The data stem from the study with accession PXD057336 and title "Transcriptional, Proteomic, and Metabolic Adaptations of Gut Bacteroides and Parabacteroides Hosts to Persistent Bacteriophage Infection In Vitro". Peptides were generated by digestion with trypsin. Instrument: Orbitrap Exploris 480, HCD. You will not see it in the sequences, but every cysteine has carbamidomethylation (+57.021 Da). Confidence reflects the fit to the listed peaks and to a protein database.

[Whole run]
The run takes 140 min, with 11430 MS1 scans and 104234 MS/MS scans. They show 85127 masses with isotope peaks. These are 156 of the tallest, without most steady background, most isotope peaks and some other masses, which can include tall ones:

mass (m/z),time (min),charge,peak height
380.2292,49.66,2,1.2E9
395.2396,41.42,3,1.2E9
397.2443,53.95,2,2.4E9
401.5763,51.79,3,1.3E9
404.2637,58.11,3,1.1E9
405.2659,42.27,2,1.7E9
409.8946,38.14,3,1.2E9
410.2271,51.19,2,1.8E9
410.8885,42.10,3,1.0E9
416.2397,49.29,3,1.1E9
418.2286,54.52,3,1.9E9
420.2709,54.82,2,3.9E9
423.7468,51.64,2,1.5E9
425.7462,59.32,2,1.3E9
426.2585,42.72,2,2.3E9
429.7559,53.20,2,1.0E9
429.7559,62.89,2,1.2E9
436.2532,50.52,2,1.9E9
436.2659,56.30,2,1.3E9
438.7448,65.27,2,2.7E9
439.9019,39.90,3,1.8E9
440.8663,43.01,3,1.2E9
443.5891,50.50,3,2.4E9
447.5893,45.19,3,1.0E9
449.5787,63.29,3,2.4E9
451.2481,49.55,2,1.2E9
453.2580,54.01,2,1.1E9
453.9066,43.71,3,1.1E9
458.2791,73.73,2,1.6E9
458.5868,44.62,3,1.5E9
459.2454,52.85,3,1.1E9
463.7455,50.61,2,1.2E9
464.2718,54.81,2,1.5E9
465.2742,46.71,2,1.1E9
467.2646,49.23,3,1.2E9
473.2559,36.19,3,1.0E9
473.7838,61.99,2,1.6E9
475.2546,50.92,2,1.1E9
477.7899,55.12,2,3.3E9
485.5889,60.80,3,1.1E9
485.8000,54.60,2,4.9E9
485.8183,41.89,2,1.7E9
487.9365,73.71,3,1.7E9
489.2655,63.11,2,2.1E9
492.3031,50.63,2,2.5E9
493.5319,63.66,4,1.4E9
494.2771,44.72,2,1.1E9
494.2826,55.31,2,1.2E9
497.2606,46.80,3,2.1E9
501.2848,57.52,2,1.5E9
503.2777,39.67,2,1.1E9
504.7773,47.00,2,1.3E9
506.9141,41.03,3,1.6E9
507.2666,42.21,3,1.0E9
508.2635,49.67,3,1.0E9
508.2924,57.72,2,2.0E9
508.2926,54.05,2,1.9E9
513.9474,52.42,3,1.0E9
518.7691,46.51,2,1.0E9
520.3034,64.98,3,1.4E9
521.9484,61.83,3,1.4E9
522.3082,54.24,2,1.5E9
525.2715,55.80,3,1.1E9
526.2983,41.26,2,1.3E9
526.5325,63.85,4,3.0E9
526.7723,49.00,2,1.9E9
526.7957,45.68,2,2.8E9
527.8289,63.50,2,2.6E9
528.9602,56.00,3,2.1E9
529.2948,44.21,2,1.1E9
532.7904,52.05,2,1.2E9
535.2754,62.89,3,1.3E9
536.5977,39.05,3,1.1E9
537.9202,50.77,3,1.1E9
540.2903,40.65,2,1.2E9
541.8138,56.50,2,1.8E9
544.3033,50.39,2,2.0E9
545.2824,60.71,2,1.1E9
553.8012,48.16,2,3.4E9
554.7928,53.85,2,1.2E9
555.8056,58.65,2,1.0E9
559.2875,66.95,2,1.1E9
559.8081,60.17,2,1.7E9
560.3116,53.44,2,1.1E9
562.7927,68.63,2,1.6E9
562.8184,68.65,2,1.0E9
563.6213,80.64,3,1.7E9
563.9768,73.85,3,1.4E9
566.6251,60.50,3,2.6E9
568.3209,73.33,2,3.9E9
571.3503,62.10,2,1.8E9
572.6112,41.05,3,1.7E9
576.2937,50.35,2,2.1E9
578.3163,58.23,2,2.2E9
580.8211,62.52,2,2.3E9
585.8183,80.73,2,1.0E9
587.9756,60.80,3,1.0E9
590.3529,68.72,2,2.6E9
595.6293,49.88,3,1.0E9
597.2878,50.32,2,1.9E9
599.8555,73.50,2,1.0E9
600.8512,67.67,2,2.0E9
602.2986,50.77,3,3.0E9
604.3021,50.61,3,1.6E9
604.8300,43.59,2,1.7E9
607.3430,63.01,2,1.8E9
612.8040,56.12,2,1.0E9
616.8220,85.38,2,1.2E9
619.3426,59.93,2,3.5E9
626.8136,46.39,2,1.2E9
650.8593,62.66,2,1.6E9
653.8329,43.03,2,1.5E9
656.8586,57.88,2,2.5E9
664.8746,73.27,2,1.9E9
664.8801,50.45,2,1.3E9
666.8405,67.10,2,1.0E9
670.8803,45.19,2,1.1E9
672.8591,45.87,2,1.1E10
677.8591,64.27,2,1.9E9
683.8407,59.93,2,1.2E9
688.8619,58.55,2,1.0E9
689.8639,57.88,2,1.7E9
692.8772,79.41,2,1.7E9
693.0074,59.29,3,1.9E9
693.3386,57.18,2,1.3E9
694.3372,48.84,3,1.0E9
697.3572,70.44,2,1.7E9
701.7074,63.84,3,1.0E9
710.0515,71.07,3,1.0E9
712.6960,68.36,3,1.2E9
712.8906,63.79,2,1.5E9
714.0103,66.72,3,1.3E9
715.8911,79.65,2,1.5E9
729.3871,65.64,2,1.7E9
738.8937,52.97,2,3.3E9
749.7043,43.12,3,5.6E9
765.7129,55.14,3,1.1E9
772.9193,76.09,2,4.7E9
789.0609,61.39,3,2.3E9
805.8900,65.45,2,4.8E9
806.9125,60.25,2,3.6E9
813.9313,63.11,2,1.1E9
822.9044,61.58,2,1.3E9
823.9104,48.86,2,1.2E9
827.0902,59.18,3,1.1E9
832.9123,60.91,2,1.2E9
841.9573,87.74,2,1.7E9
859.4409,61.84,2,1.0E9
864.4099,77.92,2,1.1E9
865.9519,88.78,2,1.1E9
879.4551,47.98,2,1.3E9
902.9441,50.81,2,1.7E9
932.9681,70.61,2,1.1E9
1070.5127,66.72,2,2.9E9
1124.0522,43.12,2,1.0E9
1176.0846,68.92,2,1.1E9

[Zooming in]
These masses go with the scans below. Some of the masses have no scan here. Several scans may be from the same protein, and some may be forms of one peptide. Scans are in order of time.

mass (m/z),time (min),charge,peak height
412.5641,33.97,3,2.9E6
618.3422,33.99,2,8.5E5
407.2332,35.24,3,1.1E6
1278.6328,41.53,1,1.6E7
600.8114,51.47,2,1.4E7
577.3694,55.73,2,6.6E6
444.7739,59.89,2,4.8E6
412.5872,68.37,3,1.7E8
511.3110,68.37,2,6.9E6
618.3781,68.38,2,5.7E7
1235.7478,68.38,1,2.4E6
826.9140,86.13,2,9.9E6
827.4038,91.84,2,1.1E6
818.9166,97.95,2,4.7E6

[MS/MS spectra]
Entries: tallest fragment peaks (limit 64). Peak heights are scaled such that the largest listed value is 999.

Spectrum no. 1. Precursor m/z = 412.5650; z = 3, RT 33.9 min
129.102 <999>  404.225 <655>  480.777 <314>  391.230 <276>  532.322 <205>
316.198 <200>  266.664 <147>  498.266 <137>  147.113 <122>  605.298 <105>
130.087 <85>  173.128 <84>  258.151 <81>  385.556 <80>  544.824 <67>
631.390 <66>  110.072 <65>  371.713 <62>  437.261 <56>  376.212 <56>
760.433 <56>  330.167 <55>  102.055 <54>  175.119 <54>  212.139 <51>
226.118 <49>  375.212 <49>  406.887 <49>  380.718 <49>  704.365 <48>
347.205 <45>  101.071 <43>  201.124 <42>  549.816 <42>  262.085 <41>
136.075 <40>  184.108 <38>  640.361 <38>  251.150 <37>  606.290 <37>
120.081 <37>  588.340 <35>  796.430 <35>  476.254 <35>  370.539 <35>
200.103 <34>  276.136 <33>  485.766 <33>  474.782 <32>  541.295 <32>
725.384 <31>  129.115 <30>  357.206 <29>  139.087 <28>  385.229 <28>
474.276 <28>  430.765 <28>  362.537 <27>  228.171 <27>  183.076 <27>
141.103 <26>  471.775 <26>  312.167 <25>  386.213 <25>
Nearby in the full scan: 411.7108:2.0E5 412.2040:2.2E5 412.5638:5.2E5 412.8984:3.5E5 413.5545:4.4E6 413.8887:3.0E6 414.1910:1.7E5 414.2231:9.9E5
What each peak is:
175.119 → y1 +R
347.205 → y3 +TA
404.225 → y4 +G
532.322 → y5 +K
266.664 → y5(2+)
631.390 → y6 +V
316.198 → y6(2+)
760.433 → y7 +E
380.718 → y7(2+)
437.261 → y8(2+) +I
480.777 → y9(2+) +S
544.824 → y10(2+) +K
276.136 → b2 +M[Oxidation]K
476.254 → b4 +SI
605.298 → b5 +E
704.365 → b6 +V
386.213 → y4-H2O
258.151 → y5-NH3(2+)
371.713 → y7-H2O(2+)
471.775 → y9-H2O(2+)
212.139 → b2-CH4SO
541.295 → b5-CH4SO
391.230 → precursor-CH4SO(3+)
406.887 → precursor-NH3(3+)
173.128 → internal SI-CO
201.124 → internal SI
228.171 → internal VK
330.167 → internal SIE
102.055 → E immonium
129.115 → R immonium
ID: M[Oxidation]KSIEVKGTAR
Match probability: 99%
Source protein: Large ribosomal subunit protein bL25 (rplY, A0A3E4KXD9, Bacteroides intestinalis)

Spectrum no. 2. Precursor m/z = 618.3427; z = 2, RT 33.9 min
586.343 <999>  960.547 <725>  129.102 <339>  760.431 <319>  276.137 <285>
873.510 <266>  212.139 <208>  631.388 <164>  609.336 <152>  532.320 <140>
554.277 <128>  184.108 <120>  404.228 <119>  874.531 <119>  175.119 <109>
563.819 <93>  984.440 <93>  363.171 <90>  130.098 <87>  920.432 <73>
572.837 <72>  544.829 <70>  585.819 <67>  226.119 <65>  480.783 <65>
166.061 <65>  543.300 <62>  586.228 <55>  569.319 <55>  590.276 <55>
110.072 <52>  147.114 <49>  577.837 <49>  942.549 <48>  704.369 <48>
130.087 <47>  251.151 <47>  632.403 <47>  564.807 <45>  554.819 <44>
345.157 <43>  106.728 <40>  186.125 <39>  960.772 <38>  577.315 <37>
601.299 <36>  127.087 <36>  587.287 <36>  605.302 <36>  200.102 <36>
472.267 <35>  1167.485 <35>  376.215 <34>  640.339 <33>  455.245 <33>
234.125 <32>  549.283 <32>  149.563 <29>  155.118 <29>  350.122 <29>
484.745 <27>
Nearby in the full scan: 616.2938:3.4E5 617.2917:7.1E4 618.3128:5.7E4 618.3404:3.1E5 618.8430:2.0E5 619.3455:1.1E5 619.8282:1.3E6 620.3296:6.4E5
The same neutral mass as scan 1, at another charge and at about the same time. The peaks in common include that scan's b6, y1, y4, y5, y6, y7, y9(2+) and y10(2+).
What each peak is:
175.119 → y1 +R
404.228 → y4 +GTA
532.320 → y5 +K
631.388 → y6 +V
760.431 → y7 +E
873.510 → y8 +I
960.547 → y9 +S
480.783 → y9(2+)
544.829 → y10(2+) +K
276.137 → b2 +M[Oxidation]K
363.171 → b3 +S
605.302 → b5 +IE
704.369 → b6 +V
942.549 → y9-H2O
472.267 → y9-NH3(2+)
212.139 → b2-CH4SO
345.157 → b3-H2O
587.287 → b5-H2O
586.343 → precursor-CH4SO(2+)
609.336 → precursor-H2O(2+)
186.125 → internal KG
ID: M[Oxidation]KSIEVKGTAR
Match probability: 99%
Source protein: Large ribosomal subunit protein bL25 (rplY, A0A3E4KXD9, Bacteroides intestinalis)

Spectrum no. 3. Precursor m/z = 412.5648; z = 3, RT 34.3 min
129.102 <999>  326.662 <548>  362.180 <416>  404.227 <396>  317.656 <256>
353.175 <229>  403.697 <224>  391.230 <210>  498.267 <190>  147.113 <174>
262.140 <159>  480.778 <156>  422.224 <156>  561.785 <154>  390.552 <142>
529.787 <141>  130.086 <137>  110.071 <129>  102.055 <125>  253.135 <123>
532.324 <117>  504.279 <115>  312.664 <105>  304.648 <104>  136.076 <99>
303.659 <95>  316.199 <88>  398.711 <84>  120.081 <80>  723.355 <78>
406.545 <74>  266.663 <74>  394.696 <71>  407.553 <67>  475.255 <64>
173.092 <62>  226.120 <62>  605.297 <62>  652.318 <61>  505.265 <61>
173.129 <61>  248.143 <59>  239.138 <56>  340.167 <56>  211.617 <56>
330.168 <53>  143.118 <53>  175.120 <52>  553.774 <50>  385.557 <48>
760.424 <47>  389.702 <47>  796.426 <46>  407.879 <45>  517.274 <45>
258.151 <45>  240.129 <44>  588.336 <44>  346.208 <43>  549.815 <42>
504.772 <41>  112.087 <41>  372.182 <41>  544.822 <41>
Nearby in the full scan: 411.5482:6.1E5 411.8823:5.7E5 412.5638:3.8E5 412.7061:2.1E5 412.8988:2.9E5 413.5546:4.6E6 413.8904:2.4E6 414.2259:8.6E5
The same precursor as scan 1 and at about the same time. Recurring here: that scan's y1, y4, y5, y5(2+), y6(2+), y7, y9(2+) and y10(2+).
What each peak is:
175.120 → y1 +R
404.227 → y4 +GTA
532.324 → y5 +K
266.663 → y5(2+)
316.199 → y6(2+) +V
760.424 → y7 +E
480.778 → y9(2+) +SI
544.822 → y10(2+) +K
605.297 → b5
258.151 → y5-NH3(2+)
248.143 → a2
391.230 → precursor-CH4SO(3+)
102.055 → E immonium
112.087 → R-NH3 immonium
ID: M[Oxidation]KSIEVKGTAR
Match probability: 90%
Source protein: Large ribosomal subunit protein bL25 (rplY, A0A3E4KXD9, Bacteroides intestinalis)

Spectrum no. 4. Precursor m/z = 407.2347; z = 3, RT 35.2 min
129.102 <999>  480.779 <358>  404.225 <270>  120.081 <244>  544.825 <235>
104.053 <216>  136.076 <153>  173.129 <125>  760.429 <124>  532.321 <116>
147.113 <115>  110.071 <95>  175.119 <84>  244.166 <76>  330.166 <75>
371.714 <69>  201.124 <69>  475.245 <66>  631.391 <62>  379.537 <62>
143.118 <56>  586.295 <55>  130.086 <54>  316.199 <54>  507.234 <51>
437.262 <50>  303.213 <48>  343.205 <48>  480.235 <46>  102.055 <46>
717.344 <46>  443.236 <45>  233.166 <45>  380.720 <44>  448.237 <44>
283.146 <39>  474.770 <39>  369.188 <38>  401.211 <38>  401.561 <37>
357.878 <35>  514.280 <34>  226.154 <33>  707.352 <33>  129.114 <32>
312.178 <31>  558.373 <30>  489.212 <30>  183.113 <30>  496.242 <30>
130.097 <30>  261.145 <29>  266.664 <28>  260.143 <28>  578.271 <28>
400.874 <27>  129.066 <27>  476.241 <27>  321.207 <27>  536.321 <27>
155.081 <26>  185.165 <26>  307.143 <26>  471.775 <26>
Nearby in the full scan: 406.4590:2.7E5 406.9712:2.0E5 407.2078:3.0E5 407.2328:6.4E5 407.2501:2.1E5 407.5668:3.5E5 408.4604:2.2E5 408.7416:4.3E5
Against scan 2, the neutral mass is about 15.99 Da lighter. Shared peaks include that scan's y1, y4, y5, y6, y7, y9(2+) and y10(2+). Shifted by that mass: scan 2's b2 to 260.143.
What each peak is:
175.119 → y1 +R
404.225 → y4 +GTA
532.321 → y5 +K
266.664 → y5(2+)
631.391 → y6 +V
316.199 → y6(2+)
760.429 → y7 +E
380.720 → y7(2+)
437.262 → y8(2+) +I
480.779 → y9(2+) +S
544.825 → y10(2+) +K
260.143 → b2 +MK
371.714 → y7-H2O(2+)
471.775 → y9-H2O(2+)
443.236 → b4-NH3
514.280 → b10-H2O(2+)
401.561 → precursor-NH3(3+)
330.166 → internal SIE
102.055 → E immonium
104.053 → M immonium
129.114 → R immonium
ID: MKSIEVKGTAR
Match probability: 90%
Source protein: Large ribosomal subunit protein bL25 (rplY, A0A3E4KXD9, Bacteroides intestinalis)

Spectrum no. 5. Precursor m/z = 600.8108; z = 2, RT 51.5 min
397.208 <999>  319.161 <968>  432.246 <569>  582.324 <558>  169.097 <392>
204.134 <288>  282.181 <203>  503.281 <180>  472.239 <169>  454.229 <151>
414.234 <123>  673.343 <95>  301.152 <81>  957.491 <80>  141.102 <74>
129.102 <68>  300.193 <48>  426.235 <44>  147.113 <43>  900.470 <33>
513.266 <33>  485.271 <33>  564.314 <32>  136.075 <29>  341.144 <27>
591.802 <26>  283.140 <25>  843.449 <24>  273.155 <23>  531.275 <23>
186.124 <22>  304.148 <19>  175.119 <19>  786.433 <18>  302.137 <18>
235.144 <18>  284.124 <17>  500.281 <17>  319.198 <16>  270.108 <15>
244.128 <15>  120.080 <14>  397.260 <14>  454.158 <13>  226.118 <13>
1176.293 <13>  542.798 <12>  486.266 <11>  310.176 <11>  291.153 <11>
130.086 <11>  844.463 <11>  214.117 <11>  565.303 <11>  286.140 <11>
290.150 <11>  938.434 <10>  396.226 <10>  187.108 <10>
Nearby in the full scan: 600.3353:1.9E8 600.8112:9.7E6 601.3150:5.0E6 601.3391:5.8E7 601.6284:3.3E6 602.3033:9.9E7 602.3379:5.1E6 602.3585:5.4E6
What each peak is:
175.119 → y1 +R
531.275 → y4 +VCP
673.343 → y6 +AA
786.433 → y7 +I
843.449 → y8 +G
900.470 → y9 +G
957.491 → y10 +G
244.128 → b3 +SGV
301.152 → b4 +G
226.118 → b3-H2O
283.140 → b4-H2O
273.155 → a4
591.802 → precursor-H2O(2+)
ID: SGVGGGIAAVCPR
Match probability: 90%
Source protein: Glutaminase (glsA, A0A6N2TGV9, Bacteroides intestinalis)

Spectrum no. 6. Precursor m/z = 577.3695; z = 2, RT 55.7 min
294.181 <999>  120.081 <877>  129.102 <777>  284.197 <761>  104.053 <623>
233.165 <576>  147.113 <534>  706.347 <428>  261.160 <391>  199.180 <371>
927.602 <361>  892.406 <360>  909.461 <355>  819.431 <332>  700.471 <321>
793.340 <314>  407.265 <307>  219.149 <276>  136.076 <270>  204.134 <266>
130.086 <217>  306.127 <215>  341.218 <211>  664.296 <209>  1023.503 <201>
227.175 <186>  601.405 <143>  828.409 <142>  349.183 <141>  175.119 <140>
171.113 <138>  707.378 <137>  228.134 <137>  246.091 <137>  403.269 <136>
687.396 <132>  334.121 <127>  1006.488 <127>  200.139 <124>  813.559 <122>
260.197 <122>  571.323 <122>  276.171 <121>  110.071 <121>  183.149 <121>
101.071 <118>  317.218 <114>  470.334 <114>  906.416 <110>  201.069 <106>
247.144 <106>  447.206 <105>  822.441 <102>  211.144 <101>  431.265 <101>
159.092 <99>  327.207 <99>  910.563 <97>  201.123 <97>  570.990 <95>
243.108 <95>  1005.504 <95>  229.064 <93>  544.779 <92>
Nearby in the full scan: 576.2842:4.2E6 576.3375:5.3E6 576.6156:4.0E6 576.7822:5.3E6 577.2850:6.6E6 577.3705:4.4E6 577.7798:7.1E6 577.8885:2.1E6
What each peak is:
175.119 → y1 +R
407.265 → y6(2+)
171.113 → b2 +GI
228.134 → b3 +G
341.218 → b4 +L
200.139 → a3
ID: GIGLVNLRRR
Match probability: 40%
Next best: KTPIGIGGIGIK, probability 5%
More than one sequence is compatible with the scan.
Likely also present: ILNIVVVQKK, 2+, precursor 577.39. Ions: y1 147.113, b2 227.175, y3 403.269, y5 601.405, y6 700.471, y7 813.559, y8 927.602

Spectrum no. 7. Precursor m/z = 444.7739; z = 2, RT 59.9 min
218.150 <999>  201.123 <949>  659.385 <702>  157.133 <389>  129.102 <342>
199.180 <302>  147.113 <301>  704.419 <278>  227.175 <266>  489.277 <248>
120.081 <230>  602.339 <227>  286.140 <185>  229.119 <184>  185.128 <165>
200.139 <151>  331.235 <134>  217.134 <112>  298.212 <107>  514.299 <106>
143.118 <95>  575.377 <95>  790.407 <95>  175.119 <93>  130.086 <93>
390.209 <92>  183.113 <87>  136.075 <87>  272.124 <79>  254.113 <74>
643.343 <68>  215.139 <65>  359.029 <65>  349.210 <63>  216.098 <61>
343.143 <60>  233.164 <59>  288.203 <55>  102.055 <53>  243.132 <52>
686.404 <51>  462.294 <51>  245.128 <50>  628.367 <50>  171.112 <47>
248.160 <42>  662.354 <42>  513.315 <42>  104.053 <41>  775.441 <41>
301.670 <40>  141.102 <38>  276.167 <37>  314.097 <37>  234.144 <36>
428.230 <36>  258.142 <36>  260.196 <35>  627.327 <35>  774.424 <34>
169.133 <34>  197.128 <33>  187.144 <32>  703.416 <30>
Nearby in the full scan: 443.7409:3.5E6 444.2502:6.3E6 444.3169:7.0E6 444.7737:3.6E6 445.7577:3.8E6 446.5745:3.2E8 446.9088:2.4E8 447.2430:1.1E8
What each peak is:
147.113 → y1 +K
248.160 → y2 +T
349.210 → y3 +T
462.294 → y4 +L
575.377 → y5 +L
704.419 → y6 +E
185.128 → b2 +AL
129.102 → y1-H2O
130.086 → y1-NH3
686.404 → y6-H2O
157.133 → a2
102.055 → E immonium
ID: ALELLTTK
Match probability: 99%
Source protein: Glutaminase (glsA, A0A6N2TGV9, Bacteroides intestinalis)

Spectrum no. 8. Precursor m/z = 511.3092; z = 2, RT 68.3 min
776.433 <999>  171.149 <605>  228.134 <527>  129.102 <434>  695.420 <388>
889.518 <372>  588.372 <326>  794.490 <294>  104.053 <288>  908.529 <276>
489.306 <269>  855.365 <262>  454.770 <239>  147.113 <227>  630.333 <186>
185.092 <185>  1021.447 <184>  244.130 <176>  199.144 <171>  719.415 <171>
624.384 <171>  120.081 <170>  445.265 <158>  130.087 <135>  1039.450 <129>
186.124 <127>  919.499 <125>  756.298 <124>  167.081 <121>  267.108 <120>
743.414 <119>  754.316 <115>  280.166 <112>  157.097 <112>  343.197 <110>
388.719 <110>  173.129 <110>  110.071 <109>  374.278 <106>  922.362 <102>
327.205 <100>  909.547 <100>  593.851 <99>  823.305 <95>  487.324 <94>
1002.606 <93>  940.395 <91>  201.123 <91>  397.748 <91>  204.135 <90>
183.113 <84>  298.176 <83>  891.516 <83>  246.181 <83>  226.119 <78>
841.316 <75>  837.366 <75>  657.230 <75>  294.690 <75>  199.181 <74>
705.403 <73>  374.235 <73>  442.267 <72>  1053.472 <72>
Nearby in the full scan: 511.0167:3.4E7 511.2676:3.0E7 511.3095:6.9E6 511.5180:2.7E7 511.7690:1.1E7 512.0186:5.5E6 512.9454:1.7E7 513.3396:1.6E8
What each peak is:
147.113 → y1 +K
204.135 → y2 +G
374.235 → y4 +GL
487.324 → y5 +L
624.384 → y6 +H
695.420 → y7 +A
794.490 → y8 +V
397.748 → y8(2+)
908.529 → y9 +N
454.770 → y9(2+)
228.134 → b2 +IN
327.205 → b3 +V
705.403 → b7
129.102 → y1-H2O
130.087 → y1-NH3
186.124 → y2-H2O
110.071 → H immonium
ID: INVAHLGLGK
Match probability: 99%
Source protein: Large ribosomal subunit protein bL25 (rplY, A0A3E4KXD9, Bacteroides intestinalis)

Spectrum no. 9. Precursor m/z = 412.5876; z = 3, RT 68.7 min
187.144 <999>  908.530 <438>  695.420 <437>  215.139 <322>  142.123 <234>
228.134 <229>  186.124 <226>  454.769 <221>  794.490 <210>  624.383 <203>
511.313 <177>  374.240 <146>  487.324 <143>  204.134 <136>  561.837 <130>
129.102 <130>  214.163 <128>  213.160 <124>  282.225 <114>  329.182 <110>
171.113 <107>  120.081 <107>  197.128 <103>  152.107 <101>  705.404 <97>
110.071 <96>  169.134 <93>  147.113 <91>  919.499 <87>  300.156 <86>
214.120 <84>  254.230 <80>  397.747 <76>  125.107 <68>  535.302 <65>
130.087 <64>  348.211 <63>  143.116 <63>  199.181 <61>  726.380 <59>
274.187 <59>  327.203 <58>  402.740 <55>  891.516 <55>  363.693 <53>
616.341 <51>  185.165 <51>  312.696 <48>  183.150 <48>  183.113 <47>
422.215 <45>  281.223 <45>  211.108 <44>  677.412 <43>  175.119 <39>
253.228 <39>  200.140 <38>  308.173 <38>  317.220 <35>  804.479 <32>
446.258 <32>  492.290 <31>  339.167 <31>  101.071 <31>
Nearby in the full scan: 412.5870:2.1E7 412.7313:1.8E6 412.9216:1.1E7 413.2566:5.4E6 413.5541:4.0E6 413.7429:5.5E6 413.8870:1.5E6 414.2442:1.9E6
Relative to scan 8, the neutral mass is about 214.14 Da heavier. The two peak together, so the shorter may have broken off the longer in the ion source. Shared peaks include scan 8's y4, y5, y6, y7, y8, y8(2+), y9 and y9(2+).
What each peak is:
147.113 → y1 +K
204.134 → y2 +G
317.220 → y3 +L
374.240 → y4 +G
487.324 → y5 +L
624.383 → y6 +H
312.696 → y6(2+)
695.420 → y7 +A
348.211 → y7(2+)
794.490 → y8 +V
397.747 → y8(2+)
908.530 → y9 +N
454.769 → y9(2+)
511.313 → y10(2+) +I
561.837 → y11(2+) +T
215.139 → b2 +LT
129.102 → y1-H2O
130.087 → y1-NH3
186.124 → y2-H2O
446.258 → y9-NH3(2+)
197.128 → b2-H2O
187.144 → a2
143.116 → internal VA-CO
171.113 → internal VA
200.140 → internal IN-CO
214.120 → internal NV
228.134 → internal IN
308.173 → internal VAH
327.203 → internal INV
329.182 → internal TIN
422.215 → internal NVAH
110.071 → H immonium
ID: LTINVAHLGLGK
Match probability: 99%
Source protein: Large ribosomal subunit protein bL25 (rplY, A0A3E4KXD9, Bacteroides intestinalis)

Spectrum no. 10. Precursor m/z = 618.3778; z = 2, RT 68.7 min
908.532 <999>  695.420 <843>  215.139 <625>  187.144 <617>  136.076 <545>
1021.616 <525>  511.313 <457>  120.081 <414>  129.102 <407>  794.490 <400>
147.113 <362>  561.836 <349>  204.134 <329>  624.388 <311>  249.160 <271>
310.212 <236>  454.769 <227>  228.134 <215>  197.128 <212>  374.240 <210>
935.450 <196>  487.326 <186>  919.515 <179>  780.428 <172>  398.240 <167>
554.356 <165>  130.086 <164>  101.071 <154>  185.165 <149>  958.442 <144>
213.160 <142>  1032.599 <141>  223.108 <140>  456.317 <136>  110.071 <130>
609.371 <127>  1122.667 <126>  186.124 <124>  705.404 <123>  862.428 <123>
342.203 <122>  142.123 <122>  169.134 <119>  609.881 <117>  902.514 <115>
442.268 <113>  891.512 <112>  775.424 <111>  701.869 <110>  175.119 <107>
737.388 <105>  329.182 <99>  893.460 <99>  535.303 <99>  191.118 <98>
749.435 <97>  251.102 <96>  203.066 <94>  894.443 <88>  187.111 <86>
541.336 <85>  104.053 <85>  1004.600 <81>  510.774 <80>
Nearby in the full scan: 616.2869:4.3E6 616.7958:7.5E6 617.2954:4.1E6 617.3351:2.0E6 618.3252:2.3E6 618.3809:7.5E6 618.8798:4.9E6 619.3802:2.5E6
Same neutral mass as scan 9, at another charge and at about the same time. The peaks in common include scan 9's y5, y6, y7, y8, y9, y9(2+), y10(2+) and y11(2+).
What each peak is:
147.113 → y1 +K
204.134 → y2 +G
374.240 → y4 +GL
487.326 → y5 +L
624.388 → y6 +H
695.420 → y7 +A
794.490 → y8 +V
908.532 → y9 +N
454.769 → y9(2+)
1021.616 → y10 +I
511.313 → y10(2+)
1122.667 → y11 +T
561.836 → y11(2+)
215.139 → b2 +LT
442.268 → b4 +IN
541.336 → b5 +V
749.435 → b7 +AH
129.102 → y1-H2O
130.086 → y1-NH3
186.124 → y2-H2O
187.111 → y2-NH3
891.512 → y9-NH3
1004.600 → y10-NH3
197.128 → b2-H2O
310.212 → b3-H2O
902.514 → b9-NH3
187.144 → a2
609.371 → precursor-H2O(2+)
228.134 → internal IN
329.182 → internal TIN
398.240 → internal INVA
110.071 → H immonium
ID: LTINVAHLGLGK
Match probability: 99%
Source protein: Large ribosomal subunit protein bL25 (rplY, A0A3E4KXD9, Bacteroides intestinalis)

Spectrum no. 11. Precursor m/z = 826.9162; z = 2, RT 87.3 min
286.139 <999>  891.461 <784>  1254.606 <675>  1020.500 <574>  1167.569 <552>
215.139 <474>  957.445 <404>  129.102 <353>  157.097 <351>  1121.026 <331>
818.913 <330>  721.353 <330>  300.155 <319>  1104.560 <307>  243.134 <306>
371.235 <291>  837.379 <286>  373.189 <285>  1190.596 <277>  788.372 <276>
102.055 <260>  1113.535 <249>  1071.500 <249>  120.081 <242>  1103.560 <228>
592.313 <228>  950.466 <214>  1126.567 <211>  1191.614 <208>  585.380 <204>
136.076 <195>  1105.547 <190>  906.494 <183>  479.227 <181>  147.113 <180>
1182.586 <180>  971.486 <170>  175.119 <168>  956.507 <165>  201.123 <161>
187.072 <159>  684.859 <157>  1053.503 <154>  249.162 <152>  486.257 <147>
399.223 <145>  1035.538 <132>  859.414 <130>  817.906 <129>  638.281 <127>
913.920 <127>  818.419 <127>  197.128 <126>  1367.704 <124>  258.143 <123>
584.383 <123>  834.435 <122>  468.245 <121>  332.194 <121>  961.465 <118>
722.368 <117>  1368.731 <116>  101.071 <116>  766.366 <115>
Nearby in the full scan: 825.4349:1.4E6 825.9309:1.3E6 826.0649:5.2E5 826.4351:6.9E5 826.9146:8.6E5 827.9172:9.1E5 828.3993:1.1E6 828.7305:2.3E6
What each peak is:
147.113 → y1 +K
332.194 → y3 +NA
479.227 → y4 +M[Oxidation]
592.313 → y5 +L
721.353 → y6 +E
834.435 → y7 +L
891.461 → y8 +G
1020.500 → y9 +E
1167.569 → y10 +F
1254.606 → y11 +S
1367.704 → y12 +L
157.097 → b2 +VG
286.139 → b3 +E
399.223 → b4 +L
486.257 → b5 +S
201.123 → y2-NH3
956.507 → y9-CH4SO
468.245 → b5-H2O
129.102 → a2
258.143 → a3
817.906 → precursor-H2O(2+)
187.072 → internal GE
215.139 → internal EL-CO
243.134 → internal EL
300.155 → internal GEL
102.055 → E immonium
120.081 → F immonium
ID: VGELSFEGLELM[Oxidation]NAK
Match probability: 99%
Source protein: Large ribosomal subunit protein bL25 (rplY, A0A3E4KXD9, Bacteroides intestinalis)

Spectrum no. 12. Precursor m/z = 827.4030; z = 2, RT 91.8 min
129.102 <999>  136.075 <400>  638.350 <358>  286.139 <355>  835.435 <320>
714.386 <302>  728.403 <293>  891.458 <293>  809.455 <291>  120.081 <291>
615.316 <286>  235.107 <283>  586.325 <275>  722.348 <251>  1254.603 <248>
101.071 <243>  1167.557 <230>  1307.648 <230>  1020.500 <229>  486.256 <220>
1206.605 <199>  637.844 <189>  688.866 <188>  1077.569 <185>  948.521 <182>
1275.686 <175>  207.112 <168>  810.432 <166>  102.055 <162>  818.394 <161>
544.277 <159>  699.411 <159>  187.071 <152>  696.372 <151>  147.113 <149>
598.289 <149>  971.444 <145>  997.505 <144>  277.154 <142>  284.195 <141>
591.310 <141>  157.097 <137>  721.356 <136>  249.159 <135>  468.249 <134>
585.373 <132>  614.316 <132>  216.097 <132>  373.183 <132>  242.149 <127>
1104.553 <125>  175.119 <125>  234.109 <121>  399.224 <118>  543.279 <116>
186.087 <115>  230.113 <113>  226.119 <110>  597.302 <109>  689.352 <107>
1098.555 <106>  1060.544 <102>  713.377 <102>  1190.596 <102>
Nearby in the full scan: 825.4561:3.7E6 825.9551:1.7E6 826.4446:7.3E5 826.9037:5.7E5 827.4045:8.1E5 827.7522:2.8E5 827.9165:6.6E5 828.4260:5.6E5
What each peak is:
147.113 → y1 +K
721.356 → y6
891.458 → y8 +GL
1020.500 → y9 +E
1254.603 → y11 +SF
157.097 → b2 +VG
286.139 → b3 +E
399.224 → b4 +L
486.256 → b5 +S
1190.596 → y11-CH4SO
468.249 → b5-H2O
615.316 → b6-H2O
129.102 → a2
818.394 → precursor-NH3(2+)
102.055 → E immonium
120.081 → F immonium
ID: VGELSFEGLELM[Oxidation]NAK picked at isotope +1
Match probability: 75%
Source protein: Large ribosomal subunit protein bL25 (rplY, A0A3E4KXD9, Bacteroides intestinalis), if the peptide is right

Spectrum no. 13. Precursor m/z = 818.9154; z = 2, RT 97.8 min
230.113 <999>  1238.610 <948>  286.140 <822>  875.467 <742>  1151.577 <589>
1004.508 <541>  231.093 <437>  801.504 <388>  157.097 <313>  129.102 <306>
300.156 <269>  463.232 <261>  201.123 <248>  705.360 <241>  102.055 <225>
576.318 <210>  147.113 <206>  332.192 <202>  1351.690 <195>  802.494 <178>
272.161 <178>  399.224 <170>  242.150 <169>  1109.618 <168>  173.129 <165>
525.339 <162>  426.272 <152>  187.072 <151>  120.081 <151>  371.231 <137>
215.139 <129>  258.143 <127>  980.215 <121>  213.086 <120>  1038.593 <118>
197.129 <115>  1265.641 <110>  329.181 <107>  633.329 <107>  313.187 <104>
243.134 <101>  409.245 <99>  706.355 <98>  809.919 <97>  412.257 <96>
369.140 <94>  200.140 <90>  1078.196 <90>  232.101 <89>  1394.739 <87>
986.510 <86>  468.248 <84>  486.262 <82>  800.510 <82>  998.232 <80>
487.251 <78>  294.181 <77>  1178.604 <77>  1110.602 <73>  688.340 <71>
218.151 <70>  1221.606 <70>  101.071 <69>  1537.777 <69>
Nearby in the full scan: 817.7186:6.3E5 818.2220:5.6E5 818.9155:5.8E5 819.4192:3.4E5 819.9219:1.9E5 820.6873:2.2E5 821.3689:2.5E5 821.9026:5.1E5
Against scan 11, this peptide measures about 16.00 Da lighter. The peaks in common include that scan's b2, b3, b4, y1 and y3. Shifted by that mass: scan 11's y4 to 463.232, y5 to 576.318, y6 to 705.360, y8 to 875.467, y9 to 1004.508.
What each peak is:
147.113 → y1 +K
218.151 → y2 +A
332.192 → y3 +N
463.232 → y4 +M
576.318 → y5 +L
705.360 → y6 +E
875.467 → y8 +GL
1004.508 → y9 +E
1151.577 → y10 +F
1238.610 → y11 +S
1351.690 → y12 +L
157.097 → b2 +VG
286.140 → b3 +E
399.224 → b4 +L
633.329 → b6 +SF
200.140 → y2-H2O
201.123 → y2-NH3
688.340 → y6-NH3
468.248 → b5-H2O
129.102 → a2
258.143 → a3
371.231 → a4
809.919 → precursor-H2O(2+)
187.072 → internal GE
215.139 → internal EL-CO
243.134 → internal EL
300.156 → internal GEL
102.055 → E immonium
120.081 → F immonium
ID: VGELSFEGLELMNAK
Match probability: 99%
Source protein: Large ribosomal subunit protein bL25 (rplY, A0A3E4KXD9, Bacteroides intestinalis)

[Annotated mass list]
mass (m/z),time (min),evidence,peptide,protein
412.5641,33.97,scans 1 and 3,M[Oxidation]KSIEVKGTAR,rplY
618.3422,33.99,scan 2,M[Oxidation]KSIEVKGTAR,rplY
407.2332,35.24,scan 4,MKSIEVKGTAR,rplY
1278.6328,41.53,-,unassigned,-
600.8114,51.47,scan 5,SGVGGGIAAVCPR,glsA
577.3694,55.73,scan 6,GIGLVNLRRR (only a guess),-
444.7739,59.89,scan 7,ALELLTTK,glsA
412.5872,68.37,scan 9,LTINVAHLGLGK,rplY
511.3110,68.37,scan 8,INVAHLGLGK,rplY
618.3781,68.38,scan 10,LTINVAHLGLGK,rplY
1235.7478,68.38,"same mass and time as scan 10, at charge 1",LTINVAHLGLGK,rplY
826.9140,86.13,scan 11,VGELSFEGLELM[Oxidation]NAK,rplY
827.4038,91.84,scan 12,VGELSFEGLELM[Oxidation]NAK picked at isotope +1 (uncertain),"rplY, if the peptide is right"
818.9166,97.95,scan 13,VGELSFEGLELMNAK,rplY

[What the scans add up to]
- Scans 1, 2, 3, 4, 8, 9, 10, 11 and 13: 4 peptides of Large ribosomal subunit protein bL25 (rplY, A0A3E4KXD9, Bacteroides intestinalis). These scans cover residues 1-11, 145-156 and 160-174 of its 196 residues. Scan 12 may belong here too.
- Scans 5 and 7: 2 peptides of Glutaminase (glsA, A0A6N2TGV9, Bacteroides intestinalis). These scans cover residues 256-268 and 291-298 of its 304 residues.